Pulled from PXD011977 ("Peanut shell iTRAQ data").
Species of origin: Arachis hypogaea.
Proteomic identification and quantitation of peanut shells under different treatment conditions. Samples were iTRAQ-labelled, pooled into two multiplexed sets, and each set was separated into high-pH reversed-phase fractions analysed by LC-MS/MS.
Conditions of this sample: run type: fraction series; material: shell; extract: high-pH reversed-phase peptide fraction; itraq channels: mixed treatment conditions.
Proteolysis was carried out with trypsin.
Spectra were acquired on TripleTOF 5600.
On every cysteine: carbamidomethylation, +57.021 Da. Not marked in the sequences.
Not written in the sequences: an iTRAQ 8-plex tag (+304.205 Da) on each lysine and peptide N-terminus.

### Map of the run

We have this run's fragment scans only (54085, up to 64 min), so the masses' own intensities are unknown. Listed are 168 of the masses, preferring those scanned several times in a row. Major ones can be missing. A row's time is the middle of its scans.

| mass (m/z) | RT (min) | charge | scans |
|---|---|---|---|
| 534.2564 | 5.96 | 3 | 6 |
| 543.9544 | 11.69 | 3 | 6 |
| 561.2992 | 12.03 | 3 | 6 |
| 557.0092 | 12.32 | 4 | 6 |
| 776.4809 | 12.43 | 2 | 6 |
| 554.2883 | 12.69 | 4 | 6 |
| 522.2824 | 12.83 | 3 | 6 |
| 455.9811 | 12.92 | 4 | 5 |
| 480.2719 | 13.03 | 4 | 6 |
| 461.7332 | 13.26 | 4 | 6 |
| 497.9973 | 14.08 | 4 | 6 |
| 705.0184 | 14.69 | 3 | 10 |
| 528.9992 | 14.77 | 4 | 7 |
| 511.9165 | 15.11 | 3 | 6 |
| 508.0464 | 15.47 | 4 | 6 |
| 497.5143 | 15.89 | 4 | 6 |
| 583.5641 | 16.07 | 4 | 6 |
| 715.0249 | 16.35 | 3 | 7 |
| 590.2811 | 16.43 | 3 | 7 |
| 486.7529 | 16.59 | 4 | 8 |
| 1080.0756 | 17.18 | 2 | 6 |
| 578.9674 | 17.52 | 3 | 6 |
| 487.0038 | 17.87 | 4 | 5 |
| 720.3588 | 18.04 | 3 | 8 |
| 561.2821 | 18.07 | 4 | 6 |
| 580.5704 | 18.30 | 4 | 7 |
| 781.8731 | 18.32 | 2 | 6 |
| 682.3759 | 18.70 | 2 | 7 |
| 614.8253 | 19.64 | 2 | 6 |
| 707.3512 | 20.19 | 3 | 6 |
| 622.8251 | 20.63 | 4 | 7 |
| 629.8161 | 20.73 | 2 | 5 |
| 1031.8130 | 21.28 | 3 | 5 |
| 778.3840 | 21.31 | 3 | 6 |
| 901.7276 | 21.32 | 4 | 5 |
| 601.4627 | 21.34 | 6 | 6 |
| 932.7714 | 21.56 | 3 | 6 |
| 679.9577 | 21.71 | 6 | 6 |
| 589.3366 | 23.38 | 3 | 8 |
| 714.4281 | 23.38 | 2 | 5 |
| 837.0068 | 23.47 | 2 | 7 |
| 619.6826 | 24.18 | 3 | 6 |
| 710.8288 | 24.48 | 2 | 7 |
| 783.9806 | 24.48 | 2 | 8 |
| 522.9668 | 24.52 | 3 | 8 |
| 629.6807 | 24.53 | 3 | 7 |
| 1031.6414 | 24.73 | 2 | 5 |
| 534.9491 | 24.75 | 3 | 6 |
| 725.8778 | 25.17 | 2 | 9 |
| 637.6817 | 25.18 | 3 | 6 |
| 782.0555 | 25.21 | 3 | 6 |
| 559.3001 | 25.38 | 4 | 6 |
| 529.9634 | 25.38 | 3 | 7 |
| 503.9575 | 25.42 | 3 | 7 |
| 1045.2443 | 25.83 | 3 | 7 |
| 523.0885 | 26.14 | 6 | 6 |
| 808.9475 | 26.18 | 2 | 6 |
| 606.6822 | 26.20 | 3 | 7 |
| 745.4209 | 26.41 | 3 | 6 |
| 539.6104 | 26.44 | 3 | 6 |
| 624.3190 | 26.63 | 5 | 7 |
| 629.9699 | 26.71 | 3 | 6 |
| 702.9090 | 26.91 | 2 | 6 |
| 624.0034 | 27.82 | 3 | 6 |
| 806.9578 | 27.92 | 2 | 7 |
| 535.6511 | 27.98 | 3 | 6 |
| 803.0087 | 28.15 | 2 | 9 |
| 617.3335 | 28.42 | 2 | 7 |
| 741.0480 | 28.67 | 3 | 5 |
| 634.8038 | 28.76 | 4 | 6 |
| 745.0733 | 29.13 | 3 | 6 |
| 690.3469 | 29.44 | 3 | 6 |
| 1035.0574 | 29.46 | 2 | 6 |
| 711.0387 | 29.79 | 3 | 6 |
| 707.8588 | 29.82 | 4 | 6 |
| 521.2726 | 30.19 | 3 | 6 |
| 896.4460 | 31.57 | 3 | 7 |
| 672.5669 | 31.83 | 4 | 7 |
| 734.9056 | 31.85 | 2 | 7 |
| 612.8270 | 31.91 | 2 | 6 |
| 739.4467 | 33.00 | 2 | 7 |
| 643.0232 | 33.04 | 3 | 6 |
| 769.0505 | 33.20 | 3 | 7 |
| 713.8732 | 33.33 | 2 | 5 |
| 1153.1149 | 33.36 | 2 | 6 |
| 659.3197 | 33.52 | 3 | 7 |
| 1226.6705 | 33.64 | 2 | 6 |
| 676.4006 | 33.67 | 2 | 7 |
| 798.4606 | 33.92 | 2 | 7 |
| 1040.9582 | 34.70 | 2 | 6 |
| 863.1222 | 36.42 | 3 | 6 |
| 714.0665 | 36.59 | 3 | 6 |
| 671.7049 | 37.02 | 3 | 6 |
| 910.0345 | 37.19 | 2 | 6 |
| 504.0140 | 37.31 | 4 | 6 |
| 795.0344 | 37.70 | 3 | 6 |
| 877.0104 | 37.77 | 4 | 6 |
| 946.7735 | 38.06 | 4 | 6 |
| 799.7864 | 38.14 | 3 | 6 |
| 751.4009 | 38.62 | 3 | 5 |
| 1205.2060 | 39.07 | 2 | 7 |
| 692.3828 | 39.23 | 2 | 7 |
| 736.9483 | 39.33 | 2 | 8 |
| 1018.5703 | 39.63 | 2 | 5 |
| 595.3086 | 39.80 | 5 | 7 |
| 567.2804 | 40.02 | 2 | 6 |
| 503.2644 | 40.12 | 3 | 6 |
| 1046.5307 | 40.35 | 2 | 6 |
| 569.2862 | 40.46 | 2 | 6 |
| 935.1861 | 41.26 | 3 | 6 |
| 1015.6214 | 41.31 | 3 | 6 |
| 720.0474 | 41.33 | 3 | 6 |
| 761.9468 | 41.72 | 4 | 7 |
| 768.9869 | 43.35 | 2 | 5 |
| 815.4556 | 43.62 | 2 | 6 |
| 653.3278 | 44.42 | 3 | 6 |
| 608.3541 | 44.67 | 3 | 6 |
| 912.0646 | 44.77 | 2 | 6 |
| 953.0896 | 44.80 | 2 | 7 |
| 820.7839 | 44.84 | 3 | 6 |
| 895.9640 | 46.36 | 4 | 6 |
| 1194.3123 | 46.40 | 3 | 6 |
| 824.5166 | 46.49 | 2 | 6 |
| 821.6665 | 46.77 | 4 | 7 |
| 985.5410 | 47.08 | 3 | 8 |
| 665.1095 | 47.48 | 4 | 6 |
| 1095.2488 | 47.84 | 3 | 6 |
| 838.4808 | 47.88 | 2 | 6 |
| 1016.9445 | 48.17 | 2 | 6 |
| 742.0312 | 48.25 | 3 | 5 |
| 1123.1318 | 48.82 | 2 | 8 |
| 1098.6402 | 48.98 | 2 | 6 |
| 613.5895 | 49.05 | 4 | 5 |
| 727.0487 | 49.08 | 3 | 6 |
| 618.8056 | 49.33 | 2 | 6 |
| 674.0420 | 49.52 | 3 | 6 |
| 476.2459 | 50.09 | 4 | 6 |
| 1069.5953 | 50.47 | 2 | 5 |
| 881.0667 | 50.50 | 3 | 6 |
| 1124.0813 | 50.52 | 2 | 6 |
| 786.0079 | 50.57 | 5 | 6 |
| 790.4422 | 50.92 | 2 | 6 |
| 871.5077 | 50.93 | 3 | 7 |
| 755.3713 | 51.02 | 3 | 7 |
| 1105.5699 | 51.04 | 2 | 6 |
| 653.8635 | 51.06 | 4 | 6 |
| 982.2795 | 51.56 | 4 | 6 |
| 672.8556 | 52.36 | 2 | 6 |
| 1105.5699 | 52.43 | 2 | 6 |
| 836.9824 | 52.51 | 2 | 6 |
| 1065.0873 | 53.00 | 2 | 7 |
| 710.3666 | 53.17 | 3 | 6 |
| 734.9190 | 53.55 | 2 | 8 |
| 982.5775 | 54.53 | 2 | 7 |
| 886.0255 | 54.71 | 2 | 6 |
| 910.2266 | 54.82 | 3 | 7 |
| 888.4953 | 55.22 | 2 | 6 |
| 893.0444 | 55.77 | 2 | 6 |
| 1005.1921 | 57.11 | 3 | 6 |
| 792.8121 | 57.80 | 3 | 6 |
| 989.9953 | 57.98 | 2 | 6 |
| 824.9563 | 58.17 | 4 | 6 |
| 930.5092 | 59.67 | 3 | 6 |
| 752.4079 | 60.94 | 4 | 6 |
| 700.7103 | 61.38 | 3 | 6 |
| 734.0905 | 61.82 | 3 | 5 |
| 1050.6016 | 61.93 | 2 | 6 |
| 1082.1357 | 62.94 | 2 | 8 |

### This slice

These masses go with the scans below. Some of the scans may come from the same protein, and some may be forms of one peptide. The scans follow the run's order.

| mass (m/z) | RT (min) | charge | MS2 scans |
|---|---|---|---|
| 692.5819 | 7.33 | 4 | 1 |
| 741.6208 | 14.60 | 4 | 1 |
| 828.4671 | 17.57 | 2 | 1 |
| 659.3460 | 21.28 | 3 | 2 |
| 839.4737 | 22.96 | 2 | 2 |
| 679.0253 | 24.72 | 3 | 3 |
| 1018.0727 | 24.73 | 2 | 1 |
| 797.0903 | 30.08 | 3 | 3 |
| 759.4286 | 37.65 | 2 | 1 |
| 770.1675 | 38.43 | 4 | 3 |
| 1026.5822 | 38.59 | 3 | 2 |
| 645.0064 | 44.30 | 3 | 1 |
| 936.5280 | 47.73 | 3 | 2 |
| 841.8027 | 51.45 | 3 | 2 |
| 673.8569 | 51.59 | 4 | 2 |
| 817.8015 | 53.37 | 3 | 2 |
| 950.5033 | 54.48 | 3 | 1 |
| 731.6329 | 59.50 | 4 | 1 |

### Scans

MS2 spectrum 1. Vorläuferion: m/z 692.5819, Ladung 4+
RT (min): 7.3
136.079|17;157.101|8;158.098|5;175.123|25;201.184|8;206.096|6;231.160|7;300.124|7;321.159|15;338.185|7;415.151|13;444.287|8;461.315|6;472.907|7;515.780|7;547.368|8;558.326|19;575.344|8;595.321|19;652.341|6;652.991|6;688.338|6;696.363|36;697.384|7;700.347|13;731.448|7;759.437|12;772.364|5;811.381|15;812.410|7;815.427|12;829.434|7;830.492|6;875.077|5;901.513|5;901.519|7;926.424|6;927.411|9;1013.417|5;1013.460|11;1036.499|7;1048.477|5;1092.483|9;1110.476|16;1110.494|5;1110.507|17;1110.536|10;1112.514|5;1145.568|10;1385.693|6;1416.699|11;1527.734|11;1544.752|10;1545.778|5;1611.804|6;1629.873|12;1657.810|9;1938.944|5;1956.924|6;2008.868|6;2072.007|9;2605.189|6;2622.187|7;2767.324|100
Annotated peaks: y2 338.185 | y5 595.321 | y6 696.363 | y7 811.381 | y8 926.424 | y9 1013.460 | y10 1110.507 | y19 2+ 1048.477 | b1 461.315 | b1 2+ 231.160 | b4 759.437 | b5 830.492 | b6 901.513 | b7 2+ 515.780 | b8 1145.568 | b10 1416.699 | b10 3+ 472.907 | b11 1544.752 | b12 2+ 829.434 | b15 3+ 652.991 | b16 2072.007 | b16 2+ 1036.499 | y2-NH3 321.159 | y10-H2O 1092.483 | b2-NH3 558.326 | b10-NH3 2+ 700.347 | b11-NH3 1527.734 | b15-H2O 1938.944 | a2 547.368 | a4 731.448 | precursor-NH3 4+ 688.338
Ranked matches:
  RNPSAAEDRDQLPSDDTGTVYR (99%)
Source protein: K Homology domain-containing protein (Ahy_B04g073237, A0A444ZQ39)

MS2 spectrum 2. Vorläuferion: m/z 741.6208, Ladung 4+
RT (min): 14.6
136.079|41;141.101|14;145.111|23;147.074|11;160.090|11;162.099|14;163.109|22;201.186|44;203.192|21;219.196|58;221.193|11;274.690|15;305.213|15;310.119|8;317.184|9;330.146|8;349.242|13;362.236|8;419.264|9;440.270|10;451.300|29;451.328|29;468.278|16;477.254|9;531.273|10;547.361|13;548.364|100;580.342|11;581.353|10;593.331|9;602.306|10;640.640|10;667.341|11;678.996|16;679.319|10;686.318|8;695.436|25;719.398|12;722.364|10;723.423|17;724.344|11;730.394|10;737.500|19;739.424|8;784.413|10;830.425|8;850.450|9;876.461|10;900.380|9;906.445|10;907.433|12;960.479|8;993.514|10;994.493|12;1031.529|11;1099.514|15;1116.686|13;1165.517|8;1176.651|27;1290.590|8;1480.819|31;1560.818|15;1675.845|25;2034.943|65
Annotated peaks: y2 548.364 | y2 2+ 274.690 | y3 695.436 | b1 737.500 | b4 1116.686 | b7 2+ 723.423 | b8 1560.818 | b9 1675.845 | b10 3+ 602.306 | b11 2+ 960.479 | b11 3+ 640.640 | b12 2034.943 | b12 3+ 678.996 | b13 2+ 1099.514
Ranked matches:
  KIHEAEEDDEDDYAFPK (99%)
Source protein: Replication factor C subunit 1 (Ahy_B03g067192, A0A445A6A9)

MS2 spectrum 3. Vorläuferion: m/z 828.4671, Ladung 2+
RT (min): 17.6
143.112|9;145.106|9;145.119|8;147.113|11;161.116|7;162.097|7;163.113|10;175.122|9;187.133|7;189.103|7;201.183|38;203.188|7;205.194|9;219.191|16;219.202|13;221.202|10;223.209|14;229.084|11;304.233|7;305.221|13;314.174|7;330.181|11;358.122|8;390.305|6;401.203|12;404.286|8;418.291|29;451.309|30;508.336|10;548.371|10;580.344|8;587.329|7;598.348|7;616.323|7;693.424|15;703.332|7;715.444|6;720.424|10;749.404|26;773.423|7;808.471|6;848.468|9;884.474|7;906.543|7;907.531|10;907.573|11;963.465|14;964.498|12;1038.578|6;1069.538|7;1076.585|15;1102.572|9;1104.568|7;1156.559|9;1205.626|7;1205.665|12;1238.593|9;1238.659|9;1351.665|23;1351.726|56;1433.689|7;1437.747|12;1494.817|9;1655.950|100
Annotated peaks: y1 451.309 | y4 808.471 | y5 907.531 | y8 1238.659 | b1 418.291 | b4 749.404 | b5 848.468 | b7 1076.585 | b8 1205.626 | a1 390.305
Ranked matches:
  LSEDVDLEK (95%)
Source protein: Cell division cycle protein 48 (Ahy_A06g028577, A0A445CRD7)

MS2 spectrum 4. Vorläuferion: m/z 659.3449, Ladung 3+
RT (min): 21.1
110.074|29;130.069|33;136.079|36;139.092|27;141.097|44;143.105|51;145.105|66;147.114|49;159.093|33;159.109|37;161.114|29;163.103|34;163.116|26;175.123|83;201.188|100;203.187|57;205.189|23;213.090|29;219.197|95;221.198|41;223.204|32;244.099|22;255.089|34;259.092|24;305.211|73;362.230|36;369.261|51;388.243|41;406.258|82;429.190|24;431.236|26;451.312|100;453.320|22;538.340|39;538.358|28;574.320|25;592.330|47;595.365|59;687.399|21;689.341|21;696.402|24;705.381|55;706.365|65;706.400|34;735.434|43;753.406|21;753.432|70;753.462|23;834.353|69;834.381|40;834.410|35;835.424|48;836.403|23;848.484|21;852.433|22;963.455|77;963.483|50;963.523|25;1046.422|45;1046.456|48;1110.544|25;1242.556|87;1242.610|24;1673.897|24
Annotated peaks: y1 451.312 | y2 538.358 | y3 595.365 | y4 696.402 | y5 753.432 | b1 406.258 | b2 592.330 | b3 706.365 | b4 835.424 | b5 963.483 | b6 1110.544 | y5-H2O 735.434 | b2-H2O 574.320 | b3-NH3 689.341 | Imm-W 159.093 | intact tag 305.211
Ranked matches:
  TWNEQFLGTGSK (99%)
Source protein: Replication factor C subunit 1 (Ahy_B03g067192, A0A445A6A9)

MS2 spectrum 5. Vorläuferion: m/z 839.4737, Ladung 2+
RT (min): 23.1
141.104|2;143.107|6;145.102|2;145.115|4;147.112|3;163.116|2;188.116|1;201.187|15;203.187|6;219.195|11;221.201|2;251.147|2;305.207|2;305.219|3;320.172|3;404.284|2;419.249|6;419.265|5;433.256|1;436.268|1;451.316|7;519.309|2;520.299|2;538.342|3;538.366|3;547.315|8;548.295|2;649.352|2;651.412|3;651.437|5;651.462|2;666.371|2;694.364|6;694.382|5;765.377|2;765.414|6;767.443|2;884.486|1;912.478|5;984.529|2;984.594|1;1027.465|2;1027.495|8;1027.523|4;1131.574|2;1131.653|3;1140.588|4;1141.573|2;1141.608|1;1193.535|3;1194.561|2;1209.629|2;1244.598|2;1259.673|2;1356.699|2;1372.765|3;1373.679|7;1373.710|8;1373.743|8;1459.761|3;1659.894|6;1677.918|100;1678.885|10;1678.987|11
Annotated peaks: y1 451.316 | y2 538.342 | y3 651.437 | y7 1131.653 | y8 1259.673 | b1 419.249 | b2 547.315 | b3 694.382 | b4 765.414 | b5 912.478 | b6 1027.523 | b7 1140.588 | b8-H2O 1209.629 | a2 519.309 | a3 666.371 | a5 884.486
Ranked matches:
  NQFAFDLSK (99%)
Source protein: Leucine-rich repeat-containing N-terminal plant-type domain-containing protein (Ahy_A06g026677, A0A445CLA4)

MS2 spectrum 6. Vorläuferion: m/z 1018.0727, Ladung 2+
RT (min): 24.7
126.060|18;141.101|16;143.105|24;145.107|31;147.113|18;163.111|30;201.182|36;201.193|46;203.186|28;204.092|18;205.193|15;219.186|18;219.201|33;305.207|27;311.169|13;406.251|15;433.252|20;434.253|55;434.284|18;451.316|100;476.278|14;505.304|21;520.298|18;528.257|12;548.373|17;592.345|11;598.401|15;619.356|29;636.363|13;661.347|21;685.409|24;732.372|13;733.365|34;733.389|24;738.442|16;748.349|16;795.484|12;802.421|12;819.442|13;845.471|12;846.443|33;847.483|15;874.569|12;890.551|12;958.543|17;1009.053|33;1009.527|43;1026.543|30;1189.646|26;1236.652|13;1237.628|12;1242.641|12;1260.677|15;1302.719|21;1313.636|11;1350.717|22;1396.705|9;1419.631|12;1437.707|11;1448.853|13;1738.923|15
Annotated peaks: y1 451.316 | y3 685.409 | y7 1189.646 | y8 1302.719 | b1 434.253 | b4 733.389 | b6 1009.527 | b8 1236.652 | b9 1350.717 | b10 1437.707 | y1-NH3 434.284 | precursor-H2O 2+ 1009.053
Ranked matches:
  EANNLYNLNSFK (99%)
Source protein: Ribosomal eL28/Mak16 domain-containing protein (Ahy_A07g036178, A0A445CFG7)

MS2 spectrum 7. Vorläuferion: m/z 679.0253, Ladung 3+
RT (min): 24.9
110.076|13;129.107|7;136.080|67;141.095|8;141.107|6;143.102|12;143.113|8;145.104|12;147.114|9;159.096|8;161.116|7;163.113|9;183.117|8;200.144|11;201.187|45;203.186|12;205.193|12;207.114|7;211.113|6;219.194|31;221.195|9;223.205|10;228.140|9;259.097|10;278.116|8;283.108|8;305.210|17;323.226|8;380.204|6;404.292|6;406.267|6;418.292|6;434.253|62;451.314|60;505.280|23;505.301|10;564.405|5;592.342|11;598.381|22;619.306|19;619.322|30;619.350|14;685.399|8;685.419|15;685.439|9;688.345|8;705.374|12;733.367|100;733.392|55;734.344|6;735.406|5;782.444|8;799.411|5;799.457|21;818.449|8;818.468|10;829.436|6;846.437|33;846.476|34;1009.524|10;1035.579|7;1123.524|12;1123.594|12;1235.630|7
Same neutral mass as scan 6, at another charge and at about the same time. The peaks in common include scan 6's b1, b6, y1 and y3.
Annotated peaks: y1 451.314 | y2 598.381 | y3 685.419 | y4 799.457 | b1 434.253 | b2 505.301 | b4 733.367 | b5 846.476 | b6 1009.524 | y4-NH3 782.444 | y6-NH3 2+ 505.280 | b5-NH3 829.436 | a1 406.267 | a5 818.468 | intact tag 305.210
Ranked matches:
  EANNLYNLNSFK (99%)
Source protein: Ribosomal eL28/Mak16 domain-containing protein (Ahy_A07g036178, A0A445CFG7)

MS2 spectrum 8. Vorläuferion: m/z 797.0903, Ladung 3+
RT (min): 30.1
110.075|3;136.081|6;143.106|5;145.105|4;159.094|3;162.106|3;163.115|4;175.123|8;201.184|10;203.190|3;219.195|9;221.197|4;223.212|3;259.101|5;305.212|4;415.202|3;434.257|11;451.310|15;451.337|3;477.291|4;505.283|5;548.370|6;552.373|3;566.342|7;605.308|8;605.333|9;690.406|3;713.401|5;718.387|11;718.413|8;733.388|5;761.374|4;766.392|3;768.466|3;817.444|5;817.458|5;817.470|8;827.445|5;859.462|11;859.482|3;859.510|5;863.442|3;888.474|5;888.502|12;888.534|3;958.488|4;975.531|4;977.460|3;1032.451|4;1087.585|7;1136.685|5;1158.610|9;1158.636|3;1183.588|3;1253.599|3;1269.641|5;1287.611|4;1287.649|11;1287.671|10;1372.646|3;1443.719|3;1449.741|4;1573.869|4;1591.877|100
Annotated peaks: y1 451.310 | y2 566.342 | y3 713.401 | y4 827.445 | y5 958.488 | y9 1287.649 | b3 605.308 | b4 718.413 | b5 817.470 | b6 888.502 | y8-NH3 1183.588 | y9-H2O 1269.641 | a4 690.406 | intact tag 305.212
Ranked matches:
  GENIVAITSGANMNFDK (99%)
Source protein: Threonine dehydratase (Ahy_A02g005563, A0A445E735)

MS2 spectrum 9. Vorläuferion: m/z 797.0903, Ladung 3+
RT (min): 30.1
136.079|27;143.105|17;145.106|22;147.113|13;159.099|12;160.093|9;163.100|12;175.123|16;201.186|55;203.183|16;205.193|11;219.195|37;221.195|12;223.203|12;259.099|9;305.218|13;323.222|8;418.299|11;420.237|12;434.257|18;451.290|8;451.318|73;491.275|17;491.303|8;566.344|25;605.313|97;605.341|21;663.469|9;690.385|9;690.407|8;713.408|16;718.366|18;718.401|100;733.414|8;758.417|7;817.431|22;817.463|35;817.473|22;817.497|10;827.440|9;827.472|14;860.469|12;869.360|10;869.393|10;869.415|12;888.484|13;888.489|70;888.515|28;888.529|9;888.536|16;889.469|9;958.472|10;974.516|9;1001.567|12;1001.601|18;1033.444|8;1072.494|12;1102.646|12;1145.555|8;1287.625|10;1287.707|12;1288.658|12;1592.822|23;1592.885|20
The same precursor as scan 8 and at about the same time. The peaks in common include scan 8's b3, b4, b5, b6, y1, y2, y3 and y9.
Annotated peaks: y1 451.318 | y2 566.344 | y3 713.408 | y4 827.472 | y9 1287.625 | b2 491.275 | b3 605.313 | b4 718.401 | b5 817.473 | b6 888.515 | b7 1001.601 | b8 1102.646 | y13-H2O 2+ 827.440 | a4 690.407
Ranked matches:
  GENIVAITSGANMNFDK (99%)
Source protein: Threonine dehydratase (Ahy_A02g005563, A0A445E735)

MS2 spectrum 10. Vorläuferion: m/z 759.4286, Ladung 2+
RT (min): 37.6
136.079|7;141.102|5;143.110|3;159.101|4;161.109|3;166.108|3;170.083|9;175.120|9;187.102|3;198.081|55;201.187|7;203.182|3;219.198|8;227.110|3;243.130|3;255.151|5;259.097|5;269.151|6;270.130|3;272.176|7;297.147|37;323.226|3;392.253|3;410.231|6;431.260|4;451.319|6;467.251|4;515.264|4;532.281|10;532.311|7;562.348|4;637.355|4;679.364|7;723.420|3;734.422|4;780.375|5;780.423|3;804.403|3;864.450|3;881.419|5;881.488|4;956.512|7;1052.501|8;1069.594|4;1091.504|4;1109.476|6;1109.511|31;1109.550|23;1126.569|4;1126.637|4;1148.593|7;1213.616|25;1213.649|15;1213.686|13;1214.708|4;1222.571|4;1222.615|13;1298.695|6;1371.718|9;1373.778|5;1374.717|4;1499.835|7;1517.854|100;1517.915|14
Annotated peaks: y1 175.120 | y5 637.355 | y8 956.512 | y9 1069.594 | y10 1126.637 | b3 562.348 | b5 734.422 | b6 881.488 | b2-H2O 431.260 | precursor 1517.854
Ranked matches:
  SGLTAFYSVLR (90%)
Source protein: Auxin transport protein BIG (Ahy_Scaffold8g108391, A0A444WN27)

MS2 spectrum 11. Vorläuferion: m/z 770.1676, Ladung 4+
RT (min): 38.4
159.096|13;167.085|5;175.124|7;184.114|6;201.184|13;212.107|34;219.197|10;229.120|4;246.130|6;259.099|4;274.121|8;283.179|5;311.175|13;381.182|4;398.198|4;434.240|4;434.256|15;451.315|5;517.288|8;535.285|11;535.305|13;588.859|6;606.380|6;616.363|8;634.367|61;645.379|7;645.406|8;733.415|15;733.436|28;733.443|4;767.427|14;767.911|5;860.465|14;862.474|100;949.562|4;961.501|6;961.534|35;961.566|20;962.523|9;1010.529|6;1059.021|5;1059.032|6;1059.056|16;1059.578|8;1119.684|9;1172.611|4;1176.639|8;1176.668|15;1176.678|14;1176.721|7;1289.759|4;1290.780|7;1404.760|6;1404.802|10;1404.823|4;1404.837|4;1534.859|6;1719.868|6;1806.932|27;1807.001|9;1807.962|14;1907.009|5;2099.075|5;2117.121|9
Annotated peaks: y5 949.562 | y7 1119.684 | y8 1176.721 | y8 2+ 588.859 | y9 1289.759 | y9 2+ 645.406 | y10 1404.802 | y11 2+ 767.427 | y12 2+ 860.465 | y13 1806.932 | y15 2+ 1010.529 | y16 2117.121 | y16 2+ 1059.056 | b1 434.256 | b2 535.305 | b3 634.367 | b4 733.443 | b5 862.474 | b6 961.566 | b2-H2O 517.288 | b3-H2O 616.363 | a3 606.380
Ranked matches:
  ETVVEVPNVSWEDIGGLENVKR (99%)
Source protein: Cell division cycle protein 48 (Ahy_A06g028577, A0A445CRD7)

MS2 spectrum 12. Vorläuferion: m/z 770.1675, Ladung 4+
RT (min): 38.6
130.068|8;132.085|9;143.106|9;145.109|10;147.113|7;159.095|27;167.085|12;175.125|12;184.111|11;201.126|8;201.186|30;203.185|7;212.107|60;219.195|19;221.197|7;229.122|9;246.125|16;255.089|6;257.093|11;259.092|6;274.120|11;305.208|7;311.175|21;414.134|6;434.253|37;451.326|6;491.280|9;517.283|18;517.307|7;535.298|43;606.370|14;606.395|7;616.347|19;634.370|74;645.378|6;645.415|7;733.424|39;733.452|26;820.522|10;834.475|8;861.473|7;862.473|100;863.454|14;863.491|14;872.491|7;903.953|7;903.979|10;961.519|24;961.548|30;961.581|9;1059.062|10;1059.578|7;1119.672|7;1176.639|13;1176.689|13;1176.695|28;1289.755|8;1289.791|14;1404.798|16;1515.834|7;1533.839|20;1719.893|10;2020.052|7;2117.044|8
Same precursor as scan 11 and at about the same time. The peaks in common include that scan's b2, b3, b5, b6, y7, y8, y10 and y16 2+.
Annotated peaks: y4 820.522 | y7 1119.672 | y8 1176.695 | y9 1289.791 | y10 1404.798 | y11 1533.839 | y12 1719.893 | y13 2+ 903.979 | y15 2020.052 | y16 2+ 1059.062 | b1 434.253 | b2 535.298 | b3 634.370 | b4 733.424 | b5 862.473 | b6 961.548 | y11-H2O 1515.834 | b2-H2O 517.283 | b3-H2O 616.347 | a3 606.370 | intact tag 305.208
Ranked matches:
  ETVVEVPNVSWEDIGGLENVKR (99%)
Source protein: Cell division cycle protein 48 (Ahy_A06g028577, A0A445CRD7)

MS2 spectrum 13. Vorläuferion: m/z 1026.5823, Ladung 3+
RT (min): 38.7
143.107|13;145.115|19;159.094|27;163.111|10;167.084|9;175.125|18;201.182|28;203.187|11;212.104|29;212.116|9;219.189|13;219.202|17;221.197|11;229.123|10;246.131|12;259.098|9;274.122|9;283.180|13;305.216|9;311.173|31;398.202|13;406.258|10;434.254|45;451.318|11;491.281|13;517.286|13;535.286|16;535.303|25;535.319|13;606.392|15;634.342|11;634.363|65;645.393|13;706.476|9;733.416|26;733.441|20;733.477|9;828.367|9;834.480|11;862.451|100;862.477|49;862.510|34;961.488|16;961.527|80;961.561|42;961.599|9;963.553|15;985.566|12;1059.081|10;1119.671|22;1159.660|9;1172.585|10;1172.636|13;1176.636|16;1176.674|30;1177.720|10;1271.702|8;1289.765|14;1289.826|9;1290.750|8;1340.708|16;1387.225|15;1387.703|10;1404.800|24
Same neutral mass as scan 11, in a different charge state and at about the same time. Shared peaks include that scan's b3, b4, b5, b6, y7, y9, y9 2+ and y10.
Annotated peaks: y3 706.476 | y7 1119.671 | y8 1176.674 | y9 1289.765 | y9 2+ 645.393 | y10 1404.800 | y16 2+ 1059.081 | b1 434.254 | b2 535.303 | b3 634.363 | b4 733.441 | b5 862.477 | b6 961.561 | b8 1172.636 | b9 1271.702 | y8-NH3 1159.660 | b2-H2O 517.286 | b10-H2O 1340.708 | a1 406.258 | a5 834.480 | internal-PNVS 398.202 | Imm-W 159.094
Ranked matches:
  ETVVEVPNVSWEDIGGLENVKR (99%)
Source protein: Cell division cycle protein 48 (Ahy_A06g028577, A0A445CRD7)

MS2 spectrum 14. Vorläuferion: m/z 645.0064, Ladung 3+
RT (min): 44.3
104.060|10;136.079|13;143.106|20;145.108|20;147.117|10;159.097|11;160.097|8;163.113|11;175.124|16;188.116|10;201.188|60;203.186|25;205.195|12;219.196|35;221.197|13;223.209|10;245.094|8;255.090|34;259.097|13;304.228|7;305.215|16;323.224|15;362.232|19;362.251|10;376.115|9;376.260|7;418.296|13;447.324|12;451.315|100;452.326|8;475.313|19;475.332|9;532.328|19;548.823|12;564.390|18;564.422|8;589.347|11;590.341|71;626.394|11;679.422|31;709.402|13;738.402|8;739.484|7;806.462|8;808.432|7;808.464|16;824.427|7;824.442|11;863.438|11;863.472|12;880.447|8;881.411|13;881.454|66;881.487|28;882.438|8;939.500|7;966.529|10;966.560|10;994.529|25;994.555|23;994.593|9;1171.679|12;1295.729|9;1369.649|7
Annotated peaks: y1 451.315 | y2 564.390 | y3 679.422 | y4 808.464 | y5 939.500 | b1 362.232 | b2 475.313 | b3 590.341 | b5 824.442 | b6 881.454 | b7 994.555 | b10 1369.649 | b6-H2O 863.438 | a2 447.324 | internal-MED 376.115
Ranked matches:
  GLDFSGLMEDIK (99%)
Source protein: Aspartate aminotransferase (Ahy_B03g066626, A0A445A4K0)

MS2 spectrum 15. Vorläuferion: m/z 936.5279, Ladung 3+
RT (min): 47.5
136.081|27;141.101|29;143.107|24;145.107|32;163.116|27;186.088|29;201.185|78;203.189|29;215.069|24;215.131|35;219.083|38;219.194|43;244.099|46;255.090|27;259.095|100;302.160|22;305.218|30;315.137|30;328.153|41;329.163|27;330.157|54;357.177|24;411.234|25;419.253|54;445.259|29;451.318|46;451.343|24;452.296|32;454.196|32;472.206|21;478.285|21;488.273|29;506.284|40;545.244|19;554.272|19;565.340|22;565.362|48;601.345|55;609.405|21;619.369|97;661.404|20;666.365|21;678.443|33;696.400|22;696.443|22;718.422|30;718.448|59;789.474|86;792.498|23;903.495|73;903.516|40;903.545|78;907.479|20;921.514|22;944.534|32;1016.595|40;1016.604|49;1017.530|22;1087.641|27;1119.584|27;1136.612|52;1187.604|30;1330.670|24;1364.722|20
Annotated peaks: y1 451.318 | y2 565.362 | y3 678.443 | y4 792.498 | y5 921.514 | y7 1136.612 | y9 1364.722 | b1 419.253 | b2 506.284 | b3 619.369 | b4 718.448 | b5 789.474 | b6 903.516 | b7 1016.604 | b8 1087.641 | y7-NH3 1119.584 | b2-H2O 488.273 | a2 478.285 | internal-NEL 357.177 | internal-NELD 472.206
Ranked matches:
  NSIVANLANELDITNENINK (99%)
Source protein: Factor of DNA methylation (Ahy_B09g094640, A0A444XBT6)

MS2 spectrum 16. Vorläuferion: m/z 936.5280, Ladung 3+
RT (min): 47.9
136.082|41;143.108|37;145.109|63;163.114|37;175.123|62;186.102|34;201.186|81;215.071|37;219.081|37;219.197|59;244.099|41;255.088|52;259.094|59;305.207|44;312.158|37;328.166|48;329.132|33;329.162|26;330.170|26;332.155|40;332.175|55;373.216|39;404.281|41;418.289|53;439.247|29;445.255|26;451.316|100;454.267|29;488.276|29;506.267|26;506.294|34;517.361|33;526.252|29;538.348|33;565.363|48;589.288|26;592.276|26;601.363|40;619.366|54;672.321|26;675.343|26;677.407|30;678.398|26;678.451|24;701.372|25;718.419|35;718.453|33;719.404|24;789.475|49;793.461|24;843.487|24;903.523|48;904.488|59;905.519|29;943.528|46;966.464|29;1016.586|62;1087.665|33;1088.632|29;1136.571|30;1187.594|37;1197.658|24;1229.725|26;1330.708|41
Same precursor as scan 15 and at about the same time. Shared peaks include scan 15's b3, b4, b5, b6, b7, y1, y2 and y3.
Annotated peaks: y1 451.316 | y2 565.363 | y3 678.451 | b2 506.294 | b3 619.366 | b4 718.453 | b5 789.475 | b6 903.523 | b7 1016.586 | b10 1330.708 | y5-NH3 904.488 | b2-H2O 488.276 | b3-H2O 601.363
Ranked matches:
  NSIVANLANELDITNENINK (99%)
Source protein: Factor of DNA methylation (Ahy_B09g094640, A0A444XBT6)

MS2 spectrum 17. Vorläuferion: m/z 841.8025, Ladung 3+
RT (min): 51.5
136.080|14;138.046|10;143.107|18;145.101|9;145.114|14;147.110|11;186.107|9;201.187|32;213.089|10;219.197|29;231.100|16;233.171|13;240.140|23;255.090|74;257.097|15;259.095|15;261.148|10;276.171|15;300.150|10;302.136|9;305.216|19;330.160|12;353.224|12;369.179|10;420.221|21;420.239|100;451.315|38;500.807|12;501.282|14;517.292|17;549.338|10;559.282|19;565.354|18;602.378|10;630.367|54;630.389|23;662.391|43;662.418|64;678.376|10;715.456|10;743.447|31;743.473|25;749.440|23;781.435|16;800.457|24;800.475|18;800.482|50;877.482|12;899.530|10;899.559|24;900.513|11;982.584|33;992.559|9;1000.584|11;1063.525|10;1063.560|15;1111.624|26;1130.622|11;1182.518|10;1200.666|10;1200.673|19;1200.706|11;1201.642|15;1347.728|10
Annotated peaks: y1 451.315 | y2 565.354 | y3 662.418 | y4 749.440 | y7 1063.560 | b1 420.239 | b2 517.292 | b3 630.367 | b4 743.473 | b5 800.482 | b6 899.559 | b7 1000.584 | b9 1200.673 | b10 1347.728 | b7-H2O 982.584 | b8-H2O 1111.624 | a3 602.378 | a4 715.456 | internal-TEA 302.136
Ranked matches:
  DPILGVTEAFLADQSPNK (99%)
Source protein: Aspartate aminotransferase (Ahy_B03g066626, A0A445A4K0)

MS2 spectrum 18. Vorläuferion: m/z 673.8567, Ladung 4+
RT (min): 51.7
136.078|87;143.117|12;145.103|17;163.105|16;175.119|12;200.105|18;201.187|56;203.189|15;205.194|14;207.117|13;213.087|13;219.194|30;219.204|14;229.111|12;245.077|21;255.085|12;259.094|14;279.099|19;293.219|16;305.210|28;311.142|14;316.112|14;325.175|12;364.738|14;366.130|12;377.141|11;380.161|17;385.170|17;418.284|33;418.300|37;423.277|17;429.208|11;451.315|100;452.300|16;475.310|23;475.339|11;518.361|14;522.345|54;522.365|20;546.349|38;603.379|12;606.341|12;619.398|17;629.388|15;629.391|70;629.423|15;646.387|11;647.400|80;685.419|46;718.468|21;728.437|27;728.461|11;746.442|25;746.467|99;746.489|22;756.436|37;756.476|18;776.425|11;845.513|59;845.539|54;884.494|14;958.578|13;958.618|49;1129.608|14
Annotated peaks: y1 451.315 | y2 522.365 | y3 685.419 | y5 884.494 | b1 418.300 | b2 475.310 | b3 546.349 | b4 647.400 | b5 746.467 | b6 845.539 | b7 958.618 | b4-H2O 629.391 | b5-H2O 728.461 | a3 518.361 | a5 718.468 | internal-DE 245.077 | internal-YD 279.099 | internal-DEA 316.112 | internal-DSY 366.130 | Imm-Y 136.078 | intact tag 305.210
Ranked matches:
  LGATVVLIGDSYDEAQAYAK (99%)
Source protein: Threonine dehydratase (Ahy_A02g005563, A0A445E735)

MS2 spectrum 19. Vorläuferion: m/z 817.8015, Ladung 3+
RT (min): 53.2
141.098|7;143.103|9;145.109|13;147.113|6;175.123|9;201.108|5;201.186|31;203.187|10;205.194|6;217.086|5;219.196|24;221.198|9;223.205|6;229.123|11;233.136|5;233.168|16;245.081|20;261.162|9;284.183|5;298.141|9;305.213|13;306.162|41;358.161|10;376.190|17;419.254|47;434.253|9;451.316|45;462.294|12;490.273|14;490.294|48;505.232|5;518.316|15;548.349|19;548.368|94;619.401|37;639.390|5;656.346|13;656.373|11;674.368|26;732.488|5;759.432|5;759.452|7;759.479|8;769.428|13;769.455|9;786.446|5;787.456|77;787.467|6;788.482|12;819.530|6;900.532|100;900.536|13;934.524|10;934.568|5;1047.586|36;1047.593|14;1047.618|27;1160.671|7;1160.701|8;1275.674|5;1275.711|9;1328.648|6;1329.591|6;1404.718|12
Annotated peaks: y1 451.316 | y2 548.368 | y3 619.401 | y4 732.488 | y5 819.530 | y6 934.568 | b1 419.254 | b2 490.294 | b4 674.368 | b5 787.456 | b6 900.536 | b7 1047.618 | b8 1160.701 | b9 1275.711 | b4-H2O 656.373 | b5-H2O 769.455 | a2 462.294 | internal-IDE 358.161 | intact tag 305.213
Ranked matches:
  NAPSIIFIDEIDSIAPK (99%)
Source protein: Cell division cycle protein 48 (Ahy_A06g028577, A0A445CRD7)

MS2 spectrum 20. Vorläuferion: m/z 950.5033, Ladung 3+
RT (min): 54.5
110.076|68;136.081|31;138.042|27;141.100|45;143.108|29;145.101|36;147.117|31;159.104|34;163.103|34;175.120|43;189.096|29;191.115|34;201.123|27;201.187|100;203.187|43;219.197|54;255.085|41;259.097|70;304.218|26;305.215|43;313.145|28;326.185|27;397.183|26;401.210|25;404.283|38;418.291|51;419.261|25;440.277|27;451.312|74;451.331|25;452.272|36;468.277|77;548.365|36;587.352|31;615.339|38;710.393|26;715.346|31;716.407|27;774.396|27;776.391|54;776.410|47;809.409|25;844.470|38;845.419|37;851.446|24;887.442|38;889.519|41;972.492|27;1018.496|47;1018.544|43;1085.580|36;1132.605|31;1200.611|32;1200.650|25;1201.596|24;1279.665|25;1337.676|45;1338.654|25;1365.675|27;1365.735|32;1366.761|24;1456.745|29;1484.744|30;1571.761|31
Annotated peaks: y1 175.120 | y6 776.410 | y8 1018.544 | y11 1365.735 | b1 468.277 | b2 615.339 | b5 972.492 | b6 1085.580 | b7 1200.611 | b8 1337.676 | b9 1484.744 | b10 1571.761 | b17-NH3 2+ 1201.596 | a1 440.277 | a2 587.352 | a9 1456.745 | intact tag 305.215
Ranked matches:
  YFTQQLDHFSFLELPTFQQR (99%)
Source protein: Lysosomal Pro-X carboxypeptidase (Ahy_B01g053196, A0A445ARC0)

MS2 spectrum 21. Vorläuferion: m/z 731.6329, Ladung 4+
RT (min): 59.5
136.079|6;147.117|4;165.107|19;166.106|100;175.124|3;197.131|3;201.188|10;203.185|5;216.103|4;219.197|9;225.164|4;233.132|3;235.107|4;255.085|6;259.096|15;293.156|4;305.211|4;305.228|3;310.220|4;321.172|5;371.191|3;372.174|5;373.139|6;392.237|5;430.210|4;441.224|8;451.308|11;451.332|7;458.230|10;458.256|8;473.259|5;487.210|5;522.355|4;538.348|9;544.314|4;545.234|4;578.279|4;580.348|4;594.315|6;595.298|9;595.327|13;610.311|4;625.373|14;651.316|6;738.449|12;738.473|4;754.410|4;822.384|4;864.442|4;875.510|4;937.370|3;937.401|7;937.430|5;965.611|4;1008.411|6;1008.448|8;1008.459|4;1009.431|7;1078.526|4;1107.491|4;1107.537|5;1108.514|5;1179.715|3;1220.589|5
Annotated peaks: y1 451.308 | y2 538.348 | y3 625.373 | y4 738.473 | y6 965.611 | y8 1179.715 | b1 392.237 | b4 651.316 | b6 822.384 | b7 937.430 | b8 1008.448 | b9 1107.537 | b10 1220.589 | intact tag 305.211
Ranked matches:
  SGSDGNDAVIGAMTYLTNILSSK as its M+1 isotope (80%)
  SGSDGNDAVIGAMTYLTN[Deamidated]ILSSK (5%)
The extra dalton could be deamidation or an isotope peak.
Source protein: Threonine dehydratase (Ahy_A02g005563, A0A445E735)

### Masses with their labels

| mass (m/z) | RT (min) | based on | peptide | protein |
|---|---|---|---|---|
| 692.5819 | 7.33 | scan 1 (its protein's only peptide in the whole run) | RNPSAAEDRDQLPSDDTGTVYR | K Homology domain-containing protein (A0A444ZQ39) (rests on one peptide) |
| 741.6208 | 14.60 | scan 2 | KIHEAEEDDEDDYAFPK | Replication factor C subunit 1 (A0A445A6A9) |
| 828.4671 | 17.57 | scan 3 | LSEDVDLEK | Cell division cycle protein 48 (A0A445CRD7) |
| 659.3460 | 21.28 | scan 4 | TWNEQFLGTGSK | Replication factor C subunit 1 (A0A445A6A9) |
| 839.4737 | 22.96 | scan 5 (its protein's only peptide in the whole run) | NQFAFDLSK | Leucine-rich repeat-containing N-terminal plant-type domain-containing protein (A0A445CLA4) (rests on one peptide) |
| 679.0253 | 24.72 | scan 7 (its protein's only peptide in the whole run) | EANNLYNLNSFK | Ribosomal eL28/Mak16 domain-containing protein (A0A445CFG7) (rests on one peptide) |
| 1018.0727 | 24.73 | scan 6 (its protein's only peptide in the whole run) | EANNLYNLNSFK | Ribosomal eL28/Mak16 domain-containing protein (A0A445CFG7) (rests on one peptide) |
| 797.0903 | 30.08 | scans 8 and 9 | GENIVAITSGANMNFDK | Threonine dehydratase (A0A445E735) |
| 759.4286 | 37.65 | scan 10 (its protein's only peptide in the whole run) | SGLTAFYSVLR | Auxin transport protein BIG (A0A444WN27) (rests on one peptide) |
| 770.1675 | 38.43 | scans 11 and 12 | ETVVEVPNVSWEDIGGLENVKR | Cell division cycle protein 48 (A0A445CRD7) |
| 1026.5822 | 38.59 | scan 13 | ETVVEVPNVSWEDIGGLENVKR | Cell division cycle protein 48 (A0A445CRD7) |
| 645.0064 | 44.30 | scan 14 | GLDFSGLMEDIK | Aspartate aminotransferase (A0A445A4K0) |
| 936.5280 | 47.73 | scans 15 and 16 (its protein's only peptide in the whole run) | NSIVANLANELDITNENINK | Factor of DNA methylation (A0A444XBT6) (rests on one peptide) |
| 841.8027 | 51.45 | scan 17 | DPILGVTEAFLADQSPNK | Aspartate aminotransferase (A0A445A4K0) |
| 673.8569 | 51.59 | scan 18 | LGATVVLIGDSYDEAQAYAK | Threonine dehydratase (A0A445E735) |
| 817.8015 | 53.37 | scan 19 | NAPSIIFIDEIDSIAPK | Cell division cycle protein 48 (A0A445CRD7) |
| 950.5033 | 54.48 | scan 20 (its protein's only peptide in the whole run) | YFTQQLDHFSFLELPTFQQR | Lysosomal Pro-X carboxypeptidase (A0A445ARC0) (rests on one peptide) |
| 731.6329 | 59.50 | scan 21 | SGSDGNDAVIGAMTYLTNILSSK as its M+1 isotope (uncertain) | Threonine dehydratase (A0A445E735) |

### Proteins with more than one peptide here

- Scans 2 and 4: 2 peptides of Replication factor C subunit 1 (Ahy_B03g067192, A0A445A6A9). These scans cover residues 87-103 and 365-376 of its 946 residues.
- Scans 3, 11, 12, 13 and 19: 3 peptides of Cell division cycle protein 48 (Ahy_A06g028577, A0A445CRD7). These scans cover residues 311-327, 405-413 and 481-502 of its 817 residues.
- Scans 8, 9, 18 and 21: 3 peptides of Threonine dehydratase (Ahy_A02g005563, A0A445E735). These scans cover residues 103-125, 233-252 and 428-444 of its 633 residues.
- Scans 14 and 17: 2 peptides of Aspartate aminotransferase (Ahy_B03g066626, A0A445A4K0). These scans cover residues 37-54 and 181-192 of its 425 residues.